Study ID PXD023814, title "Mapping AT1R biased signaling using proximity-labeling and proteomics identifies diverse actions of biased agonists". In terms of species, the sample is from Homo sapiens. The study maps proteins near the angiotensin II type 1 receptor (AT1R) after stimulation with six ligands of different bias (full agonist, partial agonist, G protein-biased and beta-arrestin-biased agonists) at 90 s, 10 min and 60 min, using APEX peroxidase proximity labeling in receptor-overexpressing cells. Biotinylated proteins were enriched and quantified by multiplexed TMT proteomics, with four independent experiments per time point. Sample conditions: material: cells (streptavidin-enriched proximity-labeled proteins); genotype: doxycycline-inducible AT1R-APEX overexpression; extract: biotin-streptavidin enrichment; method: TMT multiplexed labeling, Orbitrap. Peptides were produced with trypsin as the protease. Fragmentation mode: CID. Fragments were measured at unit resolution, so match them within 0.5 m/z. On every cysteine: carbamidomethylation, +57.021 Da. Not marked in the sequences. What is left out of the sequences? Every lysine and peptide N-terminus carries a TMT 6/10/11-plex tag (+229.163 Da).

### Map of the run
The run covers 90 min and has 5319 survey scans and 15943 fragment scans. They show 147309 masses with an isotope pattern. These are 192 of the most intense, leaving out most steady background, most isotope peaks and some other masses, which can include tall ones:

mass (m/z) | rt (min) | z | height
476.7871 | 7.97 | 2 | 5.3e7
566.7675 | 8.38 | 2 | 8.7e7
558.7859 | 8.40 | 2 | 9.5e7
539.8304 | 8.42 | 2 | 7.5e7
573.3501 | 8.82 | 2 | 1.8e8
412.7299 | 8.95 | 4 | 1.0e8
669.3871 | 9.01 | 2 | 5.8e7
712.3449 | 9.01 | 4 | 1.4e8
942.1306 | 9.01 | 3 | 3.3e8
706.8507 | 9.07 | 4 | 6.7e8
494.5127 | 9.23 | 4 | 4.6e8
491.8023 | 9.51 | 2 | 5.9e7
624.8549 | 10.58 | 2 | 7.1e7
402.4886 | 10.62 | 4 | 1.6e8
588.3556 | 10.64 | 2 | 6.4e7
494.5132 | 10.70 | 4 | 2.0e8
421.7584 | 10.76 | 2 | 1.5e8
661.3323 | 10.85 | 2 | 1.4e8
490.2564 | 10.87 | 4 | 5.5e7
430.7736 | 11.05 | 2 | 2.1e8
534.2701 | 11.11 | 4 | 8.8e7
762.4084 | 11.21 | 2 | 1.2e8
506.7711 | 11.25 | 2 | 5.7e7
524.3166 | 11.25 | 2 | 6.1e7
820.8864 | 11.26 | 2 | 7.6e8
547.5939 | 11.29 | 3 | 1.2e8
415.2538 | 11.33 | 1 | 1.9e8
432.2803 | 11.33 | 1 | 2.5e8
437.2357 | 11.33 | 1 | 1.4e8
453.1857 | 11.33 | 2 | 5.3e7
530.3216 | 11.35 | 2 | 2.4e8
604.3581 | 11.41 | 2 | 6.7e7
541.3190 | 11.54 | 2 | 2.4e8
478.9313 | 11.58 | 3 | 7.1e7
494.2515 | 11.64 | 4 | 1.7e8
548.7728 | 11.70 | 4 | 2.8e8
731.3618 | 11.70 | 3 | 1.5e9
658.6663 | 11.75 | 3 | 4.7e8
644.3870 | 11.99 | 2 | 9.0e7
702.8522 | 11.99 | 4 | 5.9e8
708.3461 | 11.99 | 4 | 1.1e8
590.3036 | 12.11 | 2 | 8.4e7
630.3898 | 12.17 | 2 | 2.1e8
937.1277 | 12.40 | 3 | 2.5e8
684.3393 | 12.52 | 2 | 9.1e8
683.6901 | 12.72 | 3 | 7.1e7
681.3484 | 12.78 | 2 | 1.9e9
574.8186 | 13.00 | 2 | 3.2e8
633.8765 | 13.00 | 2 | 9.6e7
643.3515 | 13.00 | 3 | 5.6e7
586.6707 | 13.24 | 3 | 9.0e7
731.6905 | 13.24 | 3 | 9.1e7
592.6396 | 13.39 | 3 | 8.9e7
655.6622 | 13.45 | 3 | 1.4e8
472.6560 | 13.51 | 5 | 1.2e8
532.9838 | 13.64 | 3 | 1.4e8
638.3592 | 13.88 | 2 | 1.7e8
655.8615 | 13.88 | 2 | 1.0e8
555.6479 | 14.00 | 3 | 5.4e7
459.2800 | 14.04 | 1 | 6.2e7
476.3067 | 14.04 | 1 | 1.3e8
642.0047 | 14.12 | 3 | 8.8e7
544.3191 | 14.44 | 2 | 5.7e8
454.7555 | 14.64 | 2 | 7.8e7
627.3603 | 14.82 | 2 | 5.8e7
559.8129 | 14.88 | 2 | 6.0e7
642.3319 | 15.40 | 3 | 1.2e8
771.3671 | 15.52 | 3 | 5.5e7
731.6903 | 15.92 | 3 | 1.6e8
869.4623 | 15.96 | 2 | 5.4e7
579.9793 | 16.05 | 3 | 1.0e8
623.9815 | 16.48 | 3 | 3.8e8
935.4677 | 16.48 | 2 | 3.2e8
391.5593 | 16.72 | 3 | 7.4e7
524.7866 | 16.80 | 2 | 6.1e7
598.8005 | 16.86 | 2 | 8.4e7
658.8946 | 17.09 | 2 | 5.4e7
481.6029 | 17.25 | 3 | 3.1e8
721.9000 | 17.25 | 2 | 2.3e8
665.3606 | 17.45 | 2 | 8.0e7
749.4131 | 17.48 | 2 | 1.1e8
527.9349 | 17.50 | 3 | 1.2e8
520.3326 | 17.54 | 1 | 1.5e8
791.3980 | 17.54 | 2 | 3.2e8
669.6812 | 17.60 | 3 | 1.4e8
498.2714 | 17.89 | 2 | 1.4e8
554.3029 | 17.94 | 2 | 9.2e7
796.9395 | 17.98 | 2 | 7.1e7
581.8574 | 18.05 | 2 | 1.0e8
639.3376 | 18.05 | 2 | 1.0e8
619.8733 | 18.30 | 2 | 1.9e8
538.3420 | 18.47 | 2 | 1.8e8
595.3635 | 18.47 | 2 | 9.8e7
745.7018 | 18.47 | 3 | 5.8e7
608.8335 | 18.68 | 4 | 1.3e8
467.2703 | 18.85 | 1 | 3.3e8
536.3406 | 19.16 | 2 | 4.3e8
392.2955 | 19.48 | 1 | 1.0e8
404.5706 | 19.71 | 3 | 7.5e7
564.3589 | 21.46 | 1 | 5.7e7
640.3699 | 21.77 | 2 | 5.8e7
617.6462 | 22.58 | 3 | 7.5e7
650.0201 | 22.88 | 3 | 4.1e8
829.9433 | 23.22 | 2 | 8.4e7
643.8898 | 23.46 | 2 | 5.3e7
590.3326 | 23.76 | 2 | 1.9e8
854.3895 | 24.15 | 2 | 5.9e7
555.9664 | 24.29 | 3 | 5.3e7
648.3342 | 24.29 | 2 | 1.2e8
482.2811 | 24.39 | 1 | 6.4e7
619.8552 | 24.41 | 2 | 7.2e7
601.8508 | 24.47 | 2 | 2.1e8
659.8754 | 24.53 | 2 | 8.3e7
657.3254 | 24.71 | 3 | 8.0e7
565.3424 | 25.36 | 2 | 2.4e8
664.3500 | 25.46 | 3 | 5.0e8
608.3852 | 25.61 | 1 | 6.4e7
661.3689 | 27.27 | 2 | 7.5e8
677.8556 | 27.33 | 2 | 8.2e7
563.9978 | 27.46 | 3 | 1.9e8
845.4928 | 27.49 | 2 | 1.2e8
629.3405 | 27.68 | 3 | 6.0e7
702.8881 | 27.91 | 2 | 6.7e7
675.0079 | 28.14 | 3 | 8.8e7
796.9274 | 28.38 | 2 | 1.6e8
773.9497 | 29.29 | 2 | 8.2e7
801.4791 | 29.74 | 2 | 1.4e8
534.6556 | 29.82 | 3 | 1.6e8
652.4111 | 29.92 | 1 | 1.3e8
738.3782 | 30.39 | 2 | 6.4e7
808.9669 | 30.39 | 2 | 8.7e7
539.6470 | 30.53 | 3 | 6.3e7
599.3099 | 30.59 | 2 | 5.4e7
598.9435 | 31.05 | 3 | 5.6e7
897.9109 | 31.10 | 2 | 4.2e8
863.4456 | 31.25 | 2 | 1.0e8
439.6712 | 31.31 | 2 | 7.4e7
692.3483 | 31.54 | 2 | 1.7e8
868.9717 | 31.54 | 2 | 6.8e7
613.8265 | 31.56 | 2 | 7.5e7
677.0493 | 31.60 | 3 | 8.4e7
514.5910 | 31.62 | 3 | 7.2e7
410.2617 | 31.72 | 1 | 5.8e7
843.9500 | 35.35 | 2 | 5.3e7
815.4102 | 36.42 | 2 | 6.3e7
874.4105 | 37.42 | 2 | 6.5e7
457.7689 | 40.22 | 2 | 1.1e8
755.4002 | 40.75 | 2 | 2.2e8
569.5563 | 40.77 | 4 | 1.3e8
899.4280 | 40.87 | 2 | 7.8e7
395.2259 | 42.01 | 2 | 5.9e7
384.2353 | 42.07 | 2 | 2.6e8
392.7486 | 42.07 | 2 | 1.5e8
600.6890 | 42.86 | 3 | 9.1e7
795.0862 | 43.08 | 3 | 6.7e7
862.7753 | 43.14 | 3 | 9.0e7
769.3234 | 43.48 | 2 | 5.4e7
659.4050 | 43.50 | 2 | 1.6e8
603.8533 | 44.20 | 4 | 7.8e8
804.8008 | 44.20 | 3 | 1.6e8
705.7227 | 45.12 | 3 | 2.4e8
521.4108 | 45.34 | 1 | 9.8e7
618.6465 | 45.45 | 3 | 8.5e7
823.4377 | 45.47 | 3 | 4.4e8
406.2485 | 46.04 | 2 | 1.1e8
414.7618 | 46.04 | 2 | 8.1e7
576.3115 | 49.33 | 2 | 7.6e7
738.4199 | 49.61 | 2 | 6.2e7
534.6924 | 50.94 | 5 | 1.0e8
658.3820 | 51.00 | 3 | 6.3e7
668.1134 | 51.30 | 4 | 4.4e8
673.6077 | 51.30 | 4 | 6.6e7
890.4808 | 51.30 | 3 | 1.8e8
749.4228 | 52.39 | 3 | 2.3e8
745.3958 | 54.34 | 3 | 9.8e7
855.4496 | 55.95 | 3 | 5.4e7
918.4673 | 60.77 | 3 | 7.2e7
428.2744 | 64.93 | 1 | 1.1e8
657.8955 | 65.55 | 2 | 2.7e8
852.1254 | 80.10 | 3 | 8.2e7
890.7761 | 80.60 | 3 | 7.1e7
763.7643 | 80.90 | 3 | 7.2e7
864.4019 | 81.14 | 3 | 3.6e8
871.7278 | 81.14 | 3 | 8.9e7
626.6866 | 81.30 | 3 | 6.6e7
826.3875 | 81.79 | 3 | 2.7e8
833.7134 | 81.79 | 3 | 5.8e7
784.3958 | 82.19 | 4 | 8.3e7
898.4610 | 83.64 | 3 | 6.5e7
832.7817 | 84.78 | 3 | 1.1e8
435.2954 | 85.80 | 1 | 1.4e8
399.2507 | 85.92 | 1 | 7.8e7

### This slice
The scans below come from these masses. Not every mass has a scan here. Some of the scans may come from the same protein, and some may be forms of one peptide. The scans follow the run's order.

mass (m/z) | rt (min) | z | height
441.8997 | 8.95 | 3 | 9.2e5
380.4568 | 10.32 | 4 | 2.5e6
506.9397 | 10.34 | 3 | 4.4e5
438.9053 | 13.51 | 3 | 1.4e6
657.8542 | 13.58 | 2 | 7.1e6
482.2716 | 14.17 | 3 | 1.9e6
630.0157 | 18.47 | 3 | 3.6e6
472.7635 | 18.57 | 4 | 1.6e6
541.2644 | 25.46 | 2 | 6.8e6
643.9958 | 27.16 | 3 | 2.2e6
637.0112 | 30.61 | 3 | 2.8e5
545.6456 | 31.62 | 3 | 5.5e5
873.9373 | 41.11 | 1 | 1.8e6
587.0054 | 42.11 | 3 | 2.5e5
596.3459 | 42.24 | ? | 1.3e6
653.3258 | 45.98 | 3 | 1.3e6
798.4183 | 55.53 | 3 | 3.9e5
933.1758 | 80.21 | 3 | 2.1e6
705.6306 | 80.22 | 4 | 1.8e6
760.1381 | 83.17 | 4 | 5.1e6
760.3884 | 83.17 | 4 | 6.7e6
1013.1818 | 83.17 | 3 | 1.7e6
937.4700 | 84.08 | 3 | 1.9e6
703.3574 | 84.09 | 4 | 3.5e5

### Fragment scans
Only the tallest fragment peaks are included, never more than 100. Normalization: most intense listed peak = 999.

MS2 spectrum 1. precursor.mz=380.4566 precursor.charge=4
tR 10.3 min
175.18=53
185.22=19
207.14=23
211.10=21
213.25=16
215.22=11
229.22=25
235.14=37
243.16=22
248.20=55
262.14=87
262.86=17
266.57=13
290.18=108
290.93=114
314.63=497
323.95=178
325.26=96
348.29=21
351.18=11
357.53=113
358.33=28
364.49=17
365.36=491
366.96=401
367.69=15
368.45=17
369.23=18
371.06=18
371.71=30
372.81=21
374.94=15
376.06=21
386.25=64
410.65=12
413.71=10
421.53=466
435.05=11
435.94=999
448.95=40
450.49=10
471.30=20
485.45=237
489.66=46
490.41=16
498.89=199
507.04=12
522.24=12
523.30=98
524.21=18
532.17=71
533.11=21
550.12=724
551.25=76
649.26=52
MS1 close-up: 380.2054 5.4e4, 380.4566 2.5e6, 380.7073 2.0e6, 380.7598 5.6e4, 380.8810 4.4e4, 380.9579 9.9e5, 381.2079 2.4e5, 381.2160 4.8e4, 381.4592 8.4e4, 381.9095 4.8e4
Best candidate: GVHPHIVEMDR (99%)
Source protein: Isoform 2 of Nebulette (NEBL, O76041-2) (or a close relative)
Peak labels:
175.18: y_1
211.10: y_3^2+
262.14: b_3^2+
290.18: y_2
290.93: b_6^3+
323.95: b_7^3+
325.26: y_5^2+
366.96: b_8^3+
386.25: b_2
435.94: b_6^2+
485.45: b_7^2+
498.89: y_8^2+
523.30: b_3
524.21: b_3 isotope
532.17: y_4-H2O
533.11: y_4-H2O isotope
550.12: y_4
551.25: y_4 isotope
649.26: y_5

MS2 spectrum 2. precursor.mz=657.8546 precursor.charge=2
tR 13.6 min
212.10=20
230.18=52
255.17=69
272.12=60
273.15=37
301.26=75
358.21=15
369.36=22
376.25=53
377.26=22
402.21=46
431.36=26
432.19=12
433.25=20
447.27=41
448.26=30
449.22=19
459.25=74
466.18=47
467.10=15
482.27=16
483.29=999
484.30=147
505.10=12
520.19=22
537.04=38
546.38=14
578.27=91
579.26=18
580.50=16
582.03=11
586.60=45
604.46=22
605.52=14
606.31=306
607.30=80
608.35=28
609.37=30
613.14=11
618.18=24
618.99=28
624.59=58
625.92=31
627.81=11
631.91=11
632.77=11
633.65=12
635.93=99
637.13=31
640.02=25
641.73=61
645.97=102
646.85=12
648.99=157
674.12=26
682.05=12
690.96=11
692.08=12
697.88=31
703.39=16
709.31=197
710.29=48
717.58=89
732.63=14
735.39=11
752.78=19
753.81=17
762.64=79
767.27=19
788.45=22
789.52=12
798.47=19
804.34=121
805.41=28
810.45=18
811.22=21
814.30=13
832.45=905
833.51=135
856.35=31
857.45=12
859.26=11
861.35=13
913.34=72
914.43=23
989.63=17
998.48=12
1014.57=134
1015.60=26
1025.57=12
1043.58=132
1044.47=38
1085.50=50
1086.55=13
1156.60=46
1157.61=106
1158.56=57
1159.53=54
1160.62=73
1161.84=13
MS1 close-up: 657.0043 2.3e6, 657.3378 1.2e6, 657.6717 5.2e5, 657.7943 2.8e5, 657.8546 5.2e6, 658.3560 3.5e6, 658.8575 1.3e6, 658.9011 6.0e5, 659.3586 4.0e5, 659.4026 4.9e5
Best candidate: ATGFPEPNPR (99%)
Source protein: Integrin alpha-4 (ITGA4, P13612)
Peak labels:
255.17: y_2-NH3
272.12: y_2
301.26: b_1
402.21: b_2
431.36: a_3
459.25: b_3
466.18: y_4-NH3
467.10: y_4-NH3 isotope
483.29: y_4
484.30: y_4 isotope
578.27: a_4
606.31: b_4
607.30: b_4 isotope
648.99: p-H2O^2+
709.31: y_6
710.29: y_6 isotope
804.34: a_6
832.45: b_6
833.51: b_6 isotope
856.35: y_7
857.45: y_7 isotope
1014.57: y_9
1043.58: b_8
1044.47: b_8 isotope

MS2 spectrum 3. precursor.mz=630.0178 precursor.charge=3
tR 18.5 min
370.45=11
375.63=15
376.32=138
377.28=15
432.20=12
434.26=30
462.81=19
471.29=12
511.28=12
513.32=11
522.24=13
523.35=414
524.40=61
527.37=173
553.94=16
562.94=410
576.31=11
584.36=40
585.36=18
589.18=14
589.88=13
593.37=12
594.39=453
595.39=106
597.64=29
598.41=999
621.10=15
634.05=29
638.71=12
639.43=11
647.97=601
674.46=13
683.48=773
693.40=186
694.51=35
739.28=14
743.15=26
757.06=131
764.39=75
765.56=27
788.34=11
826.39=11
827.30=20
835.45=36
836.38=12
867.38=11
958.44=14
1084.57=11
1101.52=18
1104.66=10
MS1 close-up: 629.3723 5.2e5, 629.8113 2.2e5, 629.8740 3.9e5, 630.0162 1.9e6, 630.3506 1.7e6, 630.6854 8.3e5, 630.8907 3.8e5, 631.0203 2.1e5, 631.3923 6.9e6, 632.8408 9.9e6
Best candidate: GSHLDQGEAAVAFK (99%)
Source protein: Epidermal growth factor receptor kinase substrate 8 (EPS8, Q12929)
Peak labels:
376.32: y_1
377.28: y_1 isotope
434.26: b_6^2+
523.35: y_2
524.40: y_2 isotope
527.37: b_8^2+
562.94: b_9^2+
594.39: y_3
595.39: y_3 isotope
598.41: b_10^2+
647.97: b_11^2+
683.48: b_12^2+
693.40: y_4
694.51: y_4 isotope
757.06: b_13^2+
764.39: y_5
765.56: y_5 isotope
835.45: y_6
836.38: y_6 isotope

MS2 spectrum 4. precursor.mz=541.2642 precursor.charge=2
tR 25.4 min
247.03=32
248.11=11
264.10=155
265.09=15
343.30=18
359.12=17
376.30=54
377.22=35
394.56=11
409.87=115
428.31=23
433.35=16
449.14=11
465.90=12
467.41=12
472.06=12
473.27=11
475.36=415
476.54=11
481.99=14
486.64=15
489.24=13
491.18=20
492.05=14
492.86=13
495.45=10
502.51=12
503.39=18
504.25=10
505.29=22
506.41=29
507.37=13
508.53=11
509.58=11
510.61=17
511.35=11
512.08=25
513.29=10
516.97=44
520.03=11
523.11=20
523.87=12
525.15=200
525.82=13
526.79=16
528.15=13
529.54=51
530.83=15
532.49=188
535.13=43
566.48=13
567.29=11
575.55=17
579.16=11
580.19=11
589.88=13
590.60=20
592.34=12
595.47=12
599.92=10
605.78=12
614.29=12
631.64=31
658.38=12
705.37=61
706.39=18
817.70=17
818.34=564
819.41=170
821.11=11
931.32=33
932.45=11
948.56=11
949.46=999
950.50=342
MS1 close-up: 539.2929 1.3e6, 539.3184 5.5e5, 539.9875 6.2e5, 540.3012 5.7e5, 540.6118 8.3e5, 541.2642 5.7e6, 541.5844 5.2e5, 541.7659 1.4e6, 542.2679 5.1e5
Best candidate: LCSDLMN (99%)
Source protein: Protein kinase C and casein kinase substrate in neurons protein 2 (PACSIN2, Q9UNF0)
Peak labels:
247.03: y_2-NH3
264.10: y_2
377.22: y_3
475.36: a_2
532.49: p-H2O^2+
705.37: b_4
706.39: b_4 isotope
818.34: b_5
819.41: b_5 isotope
931.32: b_6-H2O
932.45: b_6-H2O isotope
949.46: b_6
950.50: b_6 isotope

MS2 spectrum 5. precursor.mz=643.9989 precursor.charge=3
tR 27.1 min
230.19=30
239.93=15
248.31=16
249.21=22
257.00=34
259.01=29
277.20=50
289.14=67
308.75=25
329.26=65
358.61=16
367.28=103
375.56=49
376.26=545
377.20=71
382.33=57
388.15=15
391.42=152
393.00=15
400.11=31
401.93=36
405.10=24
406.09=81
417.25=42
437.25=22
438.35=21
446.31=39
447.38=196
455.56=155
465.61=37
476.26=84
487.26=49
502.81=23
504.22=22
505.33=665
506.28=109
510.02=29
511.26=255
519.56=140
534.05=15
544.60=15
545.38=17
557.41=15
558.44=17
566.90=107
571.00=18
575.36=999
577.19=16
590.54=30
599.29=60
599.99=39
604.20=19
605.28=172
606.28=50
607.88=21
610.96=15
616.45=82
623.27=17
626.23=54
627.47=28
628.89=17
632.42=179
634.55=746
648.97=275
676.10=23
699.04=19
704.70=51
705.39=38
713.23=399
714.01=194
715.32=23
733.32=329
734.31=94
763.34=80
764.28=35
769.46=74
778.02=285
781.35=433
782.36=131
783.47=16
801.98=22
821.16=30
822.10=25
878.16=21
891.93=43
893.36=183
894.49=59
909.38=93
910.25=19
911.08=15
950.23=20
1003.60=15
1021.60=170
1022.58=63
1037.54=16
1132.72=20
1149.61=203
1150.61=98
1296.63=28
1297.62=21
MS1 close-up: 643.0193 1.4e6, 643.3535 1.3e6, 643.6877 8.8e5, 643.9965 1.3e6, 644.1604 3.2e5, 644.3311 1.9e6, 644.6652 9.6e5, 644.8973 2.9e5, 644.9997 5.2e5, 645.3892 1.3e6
Best candidate: VFEQCQQFEEK (99%)
Source protein: Protein kinase C and casein kinase substrate in neurons protein 2 (PACSIN2, Q9UNF0) (or a close relative)
Peak labels:
329.26: b_1
367.28: b_4^2+
376.26: y_1
377.20: y_1 isotope
391.42: y_4^2+
447.38: b_5^2+
455.56: y_5^2+
476.26: b_2
487.26: y_2-H2O
505.33: y_2
506.28: y_2 isotope
511.26: b_6^2+
519.56: y_6^2+
575.36: b_7^2+
599.29: y_7^2+
605.28: b_3
606.28: b_3 isotope
616.45: y_3-H2O
634.55: y_3
648.97: b_8^2+
713.23: b_9^2+
715.32: b_4-H2O
733.32: b_4
734.31: b_4 isotope
763.34: y_4-H2O
764.28: y_4-H2O isotope
778.02: b_10^2+
781.35: y_4
782.36: y_4 isotope
893.36: b_5
894.49: b_5 isotope
909.38: y_5
910.25: y_5 isotope
1021.60: b_6
1022.58: b_6 isotope
1037.54: y_6
1149.61: b_7
1150.61: b_7 isotope
1296.63: b_8
1297.62: b_8 isotope

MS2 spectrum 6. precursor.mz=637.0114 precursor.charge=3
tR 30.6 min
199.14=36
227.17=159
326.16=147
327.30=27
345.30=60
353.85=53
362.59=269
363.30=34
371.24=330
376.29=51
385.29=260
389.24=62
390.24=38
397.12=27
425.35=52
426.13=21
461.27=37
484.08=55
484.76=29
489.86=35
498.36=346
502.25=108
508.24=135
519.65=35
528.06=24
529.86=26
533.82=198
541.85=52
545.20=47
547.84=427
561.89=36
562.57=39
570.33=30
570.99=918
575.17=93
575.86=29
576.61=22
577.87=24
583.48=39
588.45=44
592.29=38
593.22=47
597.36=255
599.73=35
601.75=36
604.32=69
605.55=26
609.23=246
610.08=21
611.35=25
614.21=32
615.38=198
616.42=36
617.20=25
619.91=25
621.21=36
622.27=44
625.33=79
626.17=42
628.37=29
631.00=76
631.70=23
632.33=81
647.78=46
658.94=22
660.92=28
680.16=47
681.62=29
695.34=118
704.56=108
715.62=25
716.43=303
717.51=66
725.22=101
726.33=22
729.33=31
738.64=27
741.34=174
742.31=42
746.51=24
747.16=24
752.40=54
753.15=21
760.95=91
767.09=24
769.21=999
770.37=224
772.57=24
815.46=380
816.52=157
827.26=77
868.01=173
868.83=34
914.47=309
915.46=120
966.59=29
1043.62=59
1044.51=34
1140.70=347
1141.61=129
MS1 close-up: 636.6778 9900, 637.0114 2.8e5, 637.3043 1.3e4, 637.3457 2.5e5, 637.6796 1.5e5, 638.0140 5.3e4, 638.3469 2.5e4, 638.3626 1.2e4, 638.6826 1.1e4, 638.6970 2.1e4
Best candidate: CANGHPEVVTLLVDR (99%)
Source protein: Ankyrin repeat domain-containing protein 26 (ANKRD26, Q9UPS8)
Peak labels:
385.29: b_5^2+
389.24: y_3
461.27: b_2
498.36: b_7^2+
502.25: y_4
547.84: b_8^2+
570.99: y_10^2+
575.17: b_3
597.36: b_9^2+ or y_5-H2O
615.38: y_5
616.42: y_5 isotope
632.33: b_4
647.78: b_10^2+
695.34: b_11-H2O^2+
704.56: b_11^2+
716.43: y_6
717.51: y_6 isotope
725.22: y_13^2+
741.34: a_5
769.21: b_5
770.37: b_5 isotope
815.46: y_7
816.52: y_7 isotope
868.01: b_14^2+
914.47: y_8
915.46: y_8 isotope
1043.62: y_9
1044.51: y_9 isotope
1140.70: y_10
1141.61: y_10 isotope

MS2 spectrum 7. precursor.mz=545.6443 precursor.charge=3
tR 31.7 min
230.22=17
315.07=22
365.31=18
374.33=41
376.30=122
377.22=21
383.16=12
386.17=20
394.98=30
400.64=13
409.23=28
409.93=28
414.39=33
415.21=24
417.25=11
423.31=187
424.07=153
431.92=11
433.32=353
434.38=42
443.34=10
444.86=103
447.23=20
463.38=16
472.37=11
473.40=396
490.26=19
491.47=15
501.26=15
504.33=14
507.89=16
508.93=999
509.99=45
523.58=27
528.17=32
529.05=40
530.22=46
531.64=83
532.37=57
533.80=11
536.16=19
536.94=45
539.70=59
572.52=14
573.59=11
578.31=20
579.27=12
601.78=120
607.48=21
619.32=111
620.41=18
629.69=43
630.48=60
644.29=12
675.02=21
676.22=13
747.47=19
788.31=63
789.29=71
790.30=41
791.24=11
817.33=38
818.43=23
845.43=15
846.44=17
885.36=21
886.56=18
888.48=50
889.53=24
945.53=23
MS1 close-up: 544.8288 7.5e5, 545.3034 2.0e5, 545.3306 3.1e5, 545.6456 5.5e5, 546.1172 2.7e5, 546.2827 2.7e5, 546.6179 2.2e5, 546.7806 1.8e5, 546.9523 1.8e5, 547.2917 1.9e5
Best candidate: YVDPLAGAADGK (99%)
Source protein: Ankyrin repeat domain-containing protein 26 (ANKRD26, Q9UPS8)
Peak labels:
374.33: y_6^2+
376.30: y_1
377.22: y_1 isotope
409.93: y_7^2+
433.32: y_2
434.38: y_2 isotope
444.86: b_6^2+
473.40: b_7^2+
508.93: b_8^2+
601.78: b_10^2+
619.32: y_4
620.41: y_4 isotope
630.48: b_11^2+
888.48: b_6
889.53: b_6 isotope
945.53: b_7

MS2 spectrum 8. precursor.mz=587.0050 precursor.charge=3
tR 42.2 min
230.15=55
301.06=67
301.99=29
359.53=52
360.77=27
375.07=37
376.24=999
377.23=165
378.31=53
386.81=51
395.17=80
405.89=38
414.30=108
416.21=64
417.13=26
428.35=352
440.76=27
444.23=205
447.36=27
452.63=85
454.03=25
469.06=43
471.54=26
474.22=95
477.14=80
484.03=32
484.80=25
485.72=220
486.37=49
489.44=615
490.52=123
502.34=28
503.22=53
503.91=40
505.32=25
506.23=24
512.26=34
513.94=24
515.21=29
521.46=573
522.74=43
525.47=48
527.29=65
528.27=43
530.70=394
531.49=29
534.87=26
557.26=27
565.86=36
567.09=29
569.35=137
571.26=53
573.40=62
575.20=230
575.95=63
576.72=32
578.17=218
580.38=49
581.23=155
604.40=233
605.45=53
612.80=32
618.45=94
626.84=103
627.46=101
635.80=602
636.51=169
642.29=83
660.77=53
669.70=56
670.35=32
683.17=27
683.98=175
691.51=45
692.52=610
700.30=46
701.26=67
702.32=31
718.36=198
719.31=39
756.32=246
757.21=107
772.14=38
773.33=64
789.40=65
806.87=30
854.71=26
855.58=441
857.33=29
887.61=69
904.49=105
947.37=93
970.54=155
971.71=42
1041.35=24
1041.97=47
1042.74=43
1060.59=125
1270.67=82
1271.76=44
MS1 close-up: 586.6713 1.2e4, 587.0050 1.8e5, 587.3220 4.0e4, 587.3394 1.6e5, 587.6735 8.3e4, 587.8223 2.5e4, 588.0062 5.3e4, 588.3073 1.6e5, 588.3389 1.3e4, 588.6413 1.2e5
Best candidate: ALLDNVDANDLK (99%)
Source protein: Ral GTPase-activating protein subunit alpha-2 (RALGAPA2, Q2PPJ7)
Peak labels:
376.24: y_1
377.23: y_1 isotope
395.17: y_5^2+
414.30: b_2
428.35: b_6^2+
444.23: y_6-NH3^2+ or y_6-H2O^2+
452.63: y_6^2+
485.72: b_7^2+
489.44: y_2
490.52: y_2 isotope
502.34: y_7^2+
521.46: b_8^2+
527.29: b_3
569.35: b_9-H2O^2+
578.17: b_9^2+
581.23: p-H2O^3+
604.40: y_3
605.45: y_3 isotope
626.84: b_10-H2O^2+
635.80: b_10^2+
642.29: b_4
692.52: b_11^2+
718.36: y_4
719.31: y_4 isotope
756.32: b_5
757.21: b_5 isotope
789.40: y_5
855.58: b_6
904.49: y_6
970.54: b_7
971.71: b_7 isotope
1270.67: b_10
1271.76: b_10 isotope

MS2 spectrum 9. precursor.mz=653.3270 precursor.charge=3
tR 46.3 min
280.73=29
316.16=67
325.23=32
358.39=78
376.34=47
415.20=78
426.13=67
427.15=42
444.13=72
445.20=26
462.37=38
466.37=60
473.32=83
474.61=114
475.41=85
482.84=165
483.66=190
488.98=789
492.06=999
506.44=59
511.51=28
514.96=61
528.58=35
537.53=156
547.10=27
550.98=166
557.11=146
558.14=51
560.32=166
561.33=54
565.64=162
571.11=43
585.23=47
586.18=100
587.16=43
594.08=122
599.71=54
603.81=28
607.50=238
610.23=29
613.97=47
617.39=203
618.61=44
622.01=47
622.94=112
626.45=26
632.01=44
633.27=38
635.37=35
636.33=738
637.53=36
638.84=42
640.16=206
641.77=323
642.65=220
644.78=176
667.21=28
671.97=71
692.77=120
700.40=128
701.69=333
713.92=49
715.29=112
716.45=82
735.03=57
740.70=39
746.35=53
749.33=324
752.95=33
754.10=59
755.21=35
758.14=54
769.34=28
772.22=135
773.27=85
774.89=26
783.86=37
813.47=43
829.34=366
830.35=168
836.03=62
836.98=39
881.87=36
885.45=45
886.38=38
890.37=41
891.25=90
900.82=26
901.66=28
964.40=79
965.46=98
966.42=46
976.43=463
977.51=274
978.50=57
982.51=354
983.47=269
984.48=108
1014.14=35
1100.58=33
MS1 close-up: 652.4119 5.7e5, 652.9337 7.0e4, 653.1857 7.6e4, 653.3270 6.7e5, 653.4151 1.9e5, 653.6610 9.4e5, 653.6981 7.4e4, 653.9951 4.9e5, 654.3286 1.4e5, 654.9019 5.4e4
Best candidate: NELENFPLNTIQHC (99%)
Source protein: Epidermal growth factor receptor kinase substrate 8 (EPS8, Q12929)
Peak labels:
444.13: y_3
473.32: b_2
482.84: y_8-H2O^2+
488.98: b_6^2+
492.06: y_8^2+
537.53: b_7^2+
557.11: y_4
558.14: y_4 isotope
565.64: y_9^2+
586.18: b_3
587.16: b_3 isotope
594.08: b_8^2+
640.16: y_5-H2O
641.77: b_9-H2O^2+
701.69: b_10^2+
715.29: b_4
772.22: y_6
773.27: y_6 isotope
829.34: b_5
830.35: b_5 isotope
885.45: y_7
976.43: b_6
977.51: b_6 isotope
982.51: y_8
983.47: y_8 isotope

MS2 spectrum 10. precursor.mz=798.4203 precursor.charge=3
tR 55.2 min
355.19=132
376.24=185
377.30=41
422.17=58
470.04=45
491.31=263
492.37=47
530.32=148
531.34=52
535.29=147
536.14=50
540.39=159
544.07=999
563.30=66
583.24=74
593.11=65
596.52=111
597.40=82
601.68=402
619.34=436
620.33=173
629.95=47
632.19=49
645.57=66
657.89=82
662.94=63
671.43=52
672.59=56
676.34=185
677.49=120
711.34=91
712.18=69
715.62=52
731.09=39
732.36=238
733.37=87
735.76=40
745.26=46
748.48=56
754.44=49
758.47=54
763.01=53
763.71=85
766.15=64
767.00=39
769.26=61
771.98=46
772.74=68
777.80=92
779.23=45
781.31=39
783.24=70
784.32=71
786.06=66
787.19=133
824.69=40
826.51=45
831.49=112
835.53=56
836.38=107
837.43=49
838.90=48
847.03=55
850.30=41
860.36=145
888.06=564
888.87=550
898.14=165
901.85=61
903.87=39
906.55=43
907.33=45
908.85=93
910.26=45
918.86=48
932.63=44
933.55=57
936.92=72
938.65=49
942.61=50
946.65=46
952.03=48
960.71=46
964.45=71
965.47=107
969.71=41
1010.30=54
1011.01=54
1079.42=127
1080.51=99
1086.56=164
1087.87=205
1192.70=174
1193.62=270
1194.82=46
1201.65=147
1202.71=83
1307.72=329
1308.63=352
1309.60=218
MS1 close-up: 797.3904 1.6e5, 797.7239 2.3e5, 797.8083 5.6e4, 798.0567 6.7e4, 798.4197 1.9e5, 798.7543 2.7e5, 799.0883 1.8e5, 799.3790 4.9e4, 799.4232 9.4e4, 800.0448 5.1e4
Best candidate: IGYICQDIDPEQLQDK (99%)
Source protein: Importin subunit beta-1 (KPNB1, Q14974)
Peak labels:
376.24: y_1
377.30: y_1 isotope
491.31: y_2
492.37: y_2 isotope
535.29: a_3
540.39: b_7^2+
544.07: y_7^2+
563.30: b_3
601.68: y_8^2+
619.34: y_3
620.33: y_3 isotope
657.89: y_9^2+
676.34: b_4
732.36: y_4
733.37: y_4 isotope
831.49: b_12^2+
836.38: b_5
837.43: b_5 isotope
860.36: y_5
888.06: b_13^2+
964.45: b_6
1079.42: b_7
1080.51: b_7 isotope
1086.56: y_7
1192.70: b_8
1201.65: y_8
1202.71: y_8 isotope
1307.72: b_9

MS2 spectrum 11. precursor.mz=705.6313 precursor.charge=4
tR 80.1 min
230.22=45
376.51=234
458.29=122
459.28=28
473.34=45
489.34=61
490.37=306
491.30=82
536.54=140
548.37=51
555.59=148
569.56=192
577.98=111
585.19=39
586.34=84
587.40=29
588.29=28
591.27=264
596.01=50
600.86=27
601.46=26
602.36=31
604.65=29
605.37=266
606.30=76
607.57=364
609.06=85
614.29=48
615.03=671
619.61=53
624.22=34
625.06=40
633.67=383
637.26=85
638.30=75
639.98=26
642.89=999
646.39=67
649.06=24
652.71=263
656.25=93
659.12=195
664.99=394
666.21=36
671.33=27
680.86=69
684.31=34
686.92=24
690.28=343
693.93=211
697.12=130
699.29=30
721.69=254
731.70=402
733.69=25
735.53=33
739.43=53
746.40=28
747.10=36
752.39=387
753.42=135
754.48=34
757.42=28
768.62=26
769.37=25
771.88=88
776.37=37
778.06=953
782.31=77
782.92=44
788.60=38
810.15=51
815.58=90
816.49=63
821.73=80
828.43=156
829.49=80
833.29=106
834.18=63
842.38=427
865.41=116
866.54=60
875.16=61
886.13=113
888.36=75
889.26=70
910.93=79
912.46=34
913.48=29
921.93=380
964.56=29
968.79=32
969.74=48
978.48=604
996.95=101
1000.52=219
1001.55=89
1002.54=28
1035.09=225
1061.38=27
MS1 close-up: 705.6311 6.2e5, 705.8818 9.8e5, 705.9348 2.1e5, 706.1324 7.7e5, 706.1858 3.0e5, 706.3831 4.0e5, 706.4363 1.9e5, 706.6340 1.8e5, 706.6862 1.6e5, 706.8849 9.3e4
Best candidate: IDQLEGDHQLIQEALIFDNK plus a sodium ion in place of a proton (+21.982 Da), site not determined (90%)
Source protein: Alpha-actinin-1 (ACTN1, P12814)
Peak labels:
458.29: b_2
459.28: b_2 isotope
473.34: y_2-NH3
490.37: y_2
491.30: y_2 isotope
569.56: b_8^2+
586.34: b_3
605.37: y_3
606.30: y_3 isotope
607.57: y_13^3+
633.67: b_9^2+
664.99: y_15^3+ or y_9^2+
690.28: b_10^2+
721.69: y_10^2+
746.40: b_11^2+
752.39: y_4
753.42: y_4 isotope
778.06: y_11^2+
828.43: b_5
829.49: b_5 isotope
842.38: y_12^2+
865.41: y_5
866.54: y_5 isotope
886.13: b_13^2+
921.93: b_14^2+
978.48: y_6 or b_15^2+
996.95: y_15^2+
1000.52: b_7
1001.55: b_7 isotope

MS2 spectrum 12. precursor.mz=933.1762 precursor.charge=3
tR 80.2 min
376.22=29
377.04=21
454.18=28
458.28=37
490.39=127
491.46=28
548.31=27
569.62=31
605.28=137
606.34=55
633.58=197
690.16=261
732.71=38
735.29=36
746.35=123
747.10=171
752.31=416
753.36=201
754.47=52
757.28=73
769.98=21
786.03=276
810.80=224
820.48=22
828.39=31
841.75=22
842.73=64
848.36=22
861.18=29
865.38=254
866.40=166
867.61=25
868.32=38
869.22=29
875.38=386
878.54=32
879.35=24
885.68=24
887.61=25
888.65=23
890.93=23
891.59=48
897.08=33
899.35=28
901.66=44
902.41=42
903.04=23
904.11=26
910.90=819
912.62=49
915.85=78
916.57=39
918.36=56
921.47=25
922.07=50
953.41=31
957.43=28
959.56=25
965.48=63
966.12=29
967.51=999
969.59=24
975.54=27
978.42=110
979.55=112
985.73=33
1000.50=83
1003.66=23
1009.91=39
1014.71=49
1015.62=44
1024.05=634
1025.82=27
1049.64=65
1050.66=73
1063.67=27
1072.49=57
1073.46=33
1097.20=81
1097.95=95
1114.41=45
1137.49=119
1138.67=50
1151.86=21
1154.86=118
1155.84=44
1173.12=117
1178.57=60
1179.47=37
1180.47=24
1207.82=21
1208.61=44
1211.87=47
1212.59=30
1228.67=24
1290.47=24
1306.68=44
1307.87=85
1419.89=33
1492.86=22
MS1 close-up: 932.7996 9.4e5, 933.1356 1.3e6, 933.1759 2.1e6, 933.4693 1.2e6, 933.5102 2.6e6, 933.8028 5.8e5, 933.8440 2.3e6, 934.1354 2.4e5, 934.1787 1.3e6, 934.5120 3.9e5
Relative to scan 11, the neutral mass is about 21.99 Da lighter. Shared peaks include that scan's b_7, b_9^2+, b_10^2+, b_11^2+, y_2, y_3, y_4 and y_5. Moved by the same mass, divided by the ion's charge: scan 11's b_13^2+ to 875.38, b_14^2+ to 910.90.
Best candidate: IDQLEGDHQLIQEALIFDNK (99%)
Source protein: Alpha-actinin-1 (ACTN1, P12814)
Peak labels:
376.22: y_1
458.28: b_2
490.39: y_2
491.46: y_2 isotope
605.28: y_3
606.34: y_3 isotope
633.58: b_9^2+
690.16: b_10^2+
735.29: y_4-NH3
746.35: b_11^2+
752.31: y_4
753.36: y_4 isotope
810.80: b_12^2+
828.39: b_5
848.36: y_5-NH3
865.38: y_5
866.40: y_5 isotope
875.38: b_13^2+
910.90: b_14^2+
967.51: b_15^2+
978.42: y_6
1000.50: b_7
1024.05: b_16^2+
1049.64: y_7
1097.20: b_17^2+
1137.49: b_8
1138.67: b_8 isotope
1154.86: b_18^2+
1178.57: y_8
1179.47: y_8 isotope
1306.68: y_9

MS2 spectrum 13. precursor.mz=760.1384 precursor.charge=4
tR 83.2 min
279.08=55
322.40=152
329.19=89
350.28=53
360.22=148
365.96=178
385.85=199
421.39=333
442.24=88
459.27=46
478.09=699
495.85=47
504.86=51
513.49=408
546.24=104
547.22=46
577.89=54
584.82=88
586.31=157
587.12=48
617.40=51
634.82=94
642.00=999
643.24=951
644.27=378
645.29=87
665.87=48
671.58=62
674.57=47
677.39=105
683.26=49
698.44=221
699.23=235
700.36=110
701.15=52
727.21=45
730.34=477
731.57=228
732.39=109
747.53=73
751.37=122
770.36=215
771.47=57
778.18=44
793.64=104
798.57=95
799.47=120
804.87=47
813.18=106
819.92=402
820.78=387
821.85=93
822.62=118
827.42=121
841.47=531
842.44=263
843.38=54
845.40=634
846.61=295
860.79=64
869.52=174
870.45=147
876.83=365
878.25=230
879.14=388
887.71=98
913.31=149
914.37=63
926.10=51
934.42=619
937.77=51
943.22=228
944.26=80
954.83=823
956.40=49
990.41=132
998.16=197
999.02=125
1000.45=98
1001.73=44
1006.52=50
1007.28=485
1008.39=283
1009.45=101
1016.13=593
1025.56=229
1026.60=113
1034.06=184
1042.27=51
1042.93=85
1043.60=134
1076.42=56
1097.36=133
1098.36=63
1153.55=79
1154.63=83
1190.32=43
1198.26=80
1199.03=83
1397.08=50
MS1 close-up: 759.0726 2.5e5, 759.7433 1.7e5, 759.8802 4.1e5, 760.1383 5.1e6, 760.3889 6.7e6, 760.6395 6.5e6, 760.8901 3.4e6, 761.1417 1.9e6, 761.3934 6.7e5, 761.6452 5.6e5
Best candidate: VEQIAAIAQELNELDYYDSPSVNAR (99%)
Source protein: Alpha-actinin-1 (ACTN1, P12814)
Peak labels:
329.19: b_1
360.22: y_3
421.39: b_6^2+
442.24: y_4-NH3
459.27: y_4
504.86: y_9^2+
513.49: b_8^2+
546.24: y_5
547.22: y_5 isotope
586.31: b_3
587.12: b_3 isotope
642.00: b_10^2+
699.23: b_4
730.34: y_7
770.36: b_5
771.47: b_5 isotope
819.92: b_13^2+
841.47: b_6
842.44: b_6 isotope
845.40: y_8
869.52: y_15-H2O^2+
876.83: b_14^2+
878.25: y_15^2+
934.42: b_15^2+
943.22: y_16^2+
990.41: y_9-H2O
1006.52: b_16-H2O^2+
1007.28: y_17^2+
1008.39: y_9
1009.45: y_9 isotope
1025.56: b_8
1026.60: b_8 isotope
1042.93: y_18^2+
1097.36: b_17^2+
1154.63: b_18^2+
1198.26: b_19^2+

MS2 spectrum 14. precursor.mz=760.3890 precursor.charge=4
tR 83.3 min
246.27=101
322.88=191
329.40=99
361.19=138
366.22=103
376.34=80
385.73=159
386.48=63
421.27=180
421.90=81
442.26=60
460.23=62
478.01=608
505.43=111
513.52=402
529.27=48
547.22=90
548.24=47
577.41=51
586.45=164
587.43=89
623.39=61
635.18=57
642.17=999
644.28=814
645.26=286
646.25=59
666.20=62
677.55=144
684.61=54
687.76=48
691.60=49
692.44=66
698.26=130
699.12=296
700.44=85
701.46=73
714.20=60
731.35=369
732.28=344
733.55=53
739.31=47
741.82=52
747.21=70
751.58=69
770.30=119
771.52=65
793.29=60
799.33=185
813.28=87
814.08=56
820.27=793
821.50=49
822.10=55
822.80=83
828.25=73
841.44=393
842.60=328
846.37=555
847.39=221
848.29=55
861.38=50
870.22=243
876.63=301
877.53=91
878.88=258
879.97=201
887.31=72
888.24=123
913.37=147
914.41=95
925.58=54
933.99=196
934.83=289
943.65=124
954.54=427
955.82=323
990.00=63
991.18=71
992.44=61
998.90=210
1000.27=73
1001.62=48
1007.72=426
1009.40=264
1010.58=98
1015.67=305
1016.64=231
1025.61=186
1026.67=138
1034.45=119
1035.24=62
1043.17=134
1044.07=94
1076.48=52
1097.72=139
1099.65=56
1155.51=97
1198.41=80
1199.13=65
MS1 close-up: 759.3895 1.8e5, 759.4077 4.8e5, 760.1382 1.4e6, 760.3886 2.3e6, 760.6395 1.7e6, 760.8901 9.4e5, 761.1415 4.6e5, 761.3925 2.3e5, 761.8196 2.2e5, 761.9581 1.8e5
Compared with scan 13, this peptide measures about 1.00 Da heavier. Recurring here: that scan's b_6, b_8, b_13^2+, b_14^2+, b_15^2+, y_16^2+, y_17^2+ and y_18^2+.
Best candidate: VEQIAAIAQELNELDYYDSPSVN(deam)AR (90%)
Source protein: Alpha-actinin-1 (ACTN1, P12814)
Peak labels:
361.19: y_3
366.22: y_7^2+
442.26: y_4-H2O
460.23: y_4
505.43: y_9^2+
529.27: y_5-H2O
547.22: y_5
644.28: y_6
645.26: y_6 isotope
731.35: y_7
820.27: b_13^2+
822.80: y_14^2+
828.25: y_8-H2O
841.44: b_6
846.37: y_8
847.39: y_8 isotope
876.63: b_14^2+
878.88: y_15^2+
933.99: b_15^2+
943.65: y_16^2+
954.54: b_7
992.44: y_9-NH3
1007.72: y_17^2+
1009.40: y_9
1010.58: y_9 isotope
1015.67: b_16^2+
1025.61: b_8
1026.67: b_8 isotope
1043.17: y_18^2+
1099.65: y_19^2+

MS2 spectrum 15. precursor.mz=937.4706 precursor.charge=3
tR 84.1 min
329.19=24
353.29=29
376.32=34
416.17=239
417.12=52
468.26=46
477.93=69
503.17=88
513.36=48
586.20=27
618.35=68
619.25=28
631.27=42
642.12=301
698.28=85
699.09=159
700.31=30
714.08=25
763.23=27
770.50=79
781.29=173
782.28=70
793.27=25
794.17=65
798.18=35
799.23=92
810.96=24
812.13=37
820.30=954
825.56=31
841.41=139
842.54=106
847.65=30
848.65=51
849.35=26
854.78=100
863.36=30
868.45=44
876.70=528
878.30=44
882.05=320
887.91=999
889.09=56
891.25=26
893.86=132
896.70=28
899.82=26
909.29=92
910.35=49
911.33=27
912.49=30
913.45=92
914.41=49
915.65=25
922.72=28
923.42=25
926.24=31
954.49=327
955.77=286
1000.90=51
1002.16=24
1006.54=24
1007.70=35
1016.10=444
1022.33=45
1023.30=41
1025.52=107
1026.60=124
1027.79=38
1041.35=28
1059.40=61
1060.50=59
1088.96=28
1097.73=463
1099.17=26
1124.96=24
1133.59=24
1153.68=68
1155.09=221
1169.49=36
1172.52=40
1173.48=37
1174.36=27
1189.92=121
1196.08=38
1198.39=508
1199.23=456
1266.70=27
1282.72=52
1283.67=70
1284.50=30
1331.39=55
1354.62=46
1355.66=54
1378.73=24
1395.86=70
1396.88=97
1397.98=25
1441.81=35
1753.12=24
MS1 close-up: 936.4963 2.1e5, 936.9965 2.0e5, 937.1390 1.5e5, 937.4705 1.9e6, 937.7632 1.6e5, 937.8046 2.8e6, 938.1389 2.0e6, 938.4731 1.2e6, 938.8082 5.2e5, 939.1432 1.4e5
Compared with scan 13, this peptide measures about 227.13 Da lighter. The peaks in common include that scan's b_1, b_3, b_5, b_6, b_8, b_13^2+, b_14^2+ and b_19^2+. Shifted by that mass: scan 13's y_7 to 503.17 (y_5 here), y_9 to 781.29 (y_7 here).
Best candidate: VEQIAAIAQELNELDYYDSPSVN (99%)
Source protein: Alpha-actinin-1 (ACTN1, P12814)
Peak labels:
329.19: b_1
416.17: y_4
417.12: y_4 isotope
503.17: y_5
586.20: b_3
698.28: b_11^2+
763.23: y_7-H2O
770.50: b_5
781.29: y_7
782.28: y_7 isotope
820.30: b_13^2+
841.41: b_6
876.70: b_14^2+
954.49: b_7
1025.52: b_8
1041.35: y_9-H2O
1059.40: y_9
1153.68: b_9
1172.52: y_10
1173.48: y_10 isotope
1198.39: b_19^2+
1282.72: b_10
1378.73: b_11-NH3
1395.86: b_11

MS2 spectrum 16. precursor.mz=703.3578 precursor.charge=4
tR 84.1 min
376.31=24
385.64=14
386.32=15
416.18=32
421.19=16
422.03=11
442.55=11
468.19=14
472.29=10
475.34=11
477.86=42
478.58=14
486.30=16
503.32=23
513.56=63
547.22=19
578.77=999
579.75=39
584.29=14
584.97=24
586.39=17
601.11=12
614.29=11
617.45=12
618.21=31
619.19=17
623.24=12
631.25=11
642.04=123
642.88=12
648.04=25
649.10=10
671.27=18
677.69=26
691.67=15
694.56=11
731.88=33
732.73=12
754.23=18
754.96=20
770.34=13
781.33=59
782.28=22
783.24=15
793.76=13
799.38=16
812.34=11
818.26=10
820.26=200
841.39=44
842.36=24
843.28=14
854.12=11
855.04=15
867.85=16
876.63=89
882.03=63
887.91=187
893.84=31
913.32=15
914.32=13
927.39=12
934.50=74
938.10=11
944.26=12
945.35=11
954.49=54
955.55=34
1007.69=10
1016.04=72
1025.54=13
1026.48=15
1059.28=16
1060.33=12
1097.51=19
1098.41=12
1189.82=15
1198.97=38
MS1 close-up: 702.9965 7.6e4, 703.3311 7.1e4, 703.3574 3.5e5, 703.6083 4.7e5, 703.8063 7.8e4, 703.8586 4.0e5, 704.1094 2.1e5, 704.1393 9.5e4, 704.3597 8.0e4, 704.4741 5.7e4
Same neutral mass as scan 15, at another charge and at about the same time. Shared peaks include scan 15's b_6, b_7, b_14^2+, y_4, y_5 and y_7.
Best candidate: VEQIAAIAQELNELDYYDSPSVN (90%)
Source protein: Alpha-actinin-1 (ACTN1, P12814)
Peak labels:
416.18: y_4
503.32: y_5
618.21: y_6
619.19: y_6 isotope
642.04: b_10^2+
781.33: y_7
782.28: y_7 isotope
820.26: b_13^2+ or y_14-H2O^2+
841.39: b_6
842.36: b_6 isotope
876.63: b_14^2+
954.49: b_7
955.55: b_7 isotope

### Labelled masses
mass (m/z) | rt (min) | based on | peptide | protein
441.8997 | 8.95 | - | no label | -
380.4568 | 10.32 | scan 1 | GVHPHIVEMDR | NEBL (or a close relative)
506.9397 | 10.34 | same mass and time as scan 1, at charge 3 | GVHPHIVEMDR | NEBL (or a close relative)
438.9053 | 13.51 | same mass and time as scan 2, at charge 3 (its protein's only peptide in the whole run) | ATGFPEPNPR | ITGA4 (rests on one peptide)
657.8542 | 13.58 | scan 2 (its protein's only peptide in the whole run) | ATGFPEPNPR | ITGA4 (rests on one peptide)
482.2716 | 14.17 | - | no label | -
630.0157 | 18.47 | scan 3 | GSHLDQGEAAVAFK | EPS8
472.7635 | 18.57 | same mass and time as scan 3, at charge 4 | GSHLDQGEAAVAFK | EPS8
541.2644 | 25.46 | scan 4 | LCSDLMN | PACSIN2
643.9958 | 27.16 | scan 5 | VFEQCQQFEEK | PACSIN2 (or a close relative)
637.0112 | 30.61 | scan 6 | CANGHPEVVTLLVDR | ANKRD26
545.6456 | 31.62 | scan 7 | YVDPLAGAADGK | ANKRD26
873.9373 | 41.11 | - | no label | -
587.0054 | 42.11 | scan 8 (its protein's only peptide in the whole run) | ALLDNVDANDLK | RALGAPA2 (rests on one peptide)
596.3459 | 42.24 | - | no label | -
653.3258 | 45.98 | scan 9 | NELENFPLNTIQHC | EPS8
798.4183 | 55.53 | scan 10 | IGYICQDIDPEQLQDK | KPNB1
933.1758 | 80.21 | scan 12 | IDQLEGDHQLIQEALIFDNK | ACTN1
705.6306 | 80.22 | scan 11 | IDQLEGDHQLIQEALIFDNK with a sodium ion in place of a proton (+21.982 Da) (unlocalised) | ACTN1
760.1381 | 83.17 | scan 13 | VEQIAAIAQELNELDYYDSPSVNAR | ACTN1
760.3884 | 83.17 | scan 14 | VEQIAAIAQELNELDYYDSPSVN(deam)AR | ACTN1
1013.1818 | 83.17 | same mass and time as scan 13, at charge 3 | VEQIAAIAQELNELDYYDSPSVNAR | ACTN1
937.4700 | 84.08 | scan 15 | VEQIAAIAQELNELDYYDSPSVN | ACTN1
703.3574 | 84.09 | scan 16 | VEQIAAIAQELNELDYYDSPSVN | ACTN1

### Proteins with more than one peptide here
- Scans 3 and 9: 2 peptides of Epidermal growth factor receptor kinase substrate 8 (EPS8, Q12929). These scans cover residues 123-136 and 501-514 of its 822 residues.
- Scans 4 and 5: 2 peptides of Protein kinase C and casein kinase substrate in neurons protein 2 (PACSIN2, Q9UNF0). These scans cover residues 37-43 and 229-239 of its 486 residues. 1 of the peptides could also come from a close relative.
- Scans 6 and 7: 2 peptides of Ankyrin repeat domain-containing protein 26 (ANKRD26, Q9UPS8). These scans cover residues 88-102 and 433-444 of its 1710 residues.
- Scans 11, 12, 13, 14, 15 and 16: 3 peptides of Alpha-actinin-1 (ACTN1, P12814). These scans cover residues 451-475 and 685-704 of its 892 residues.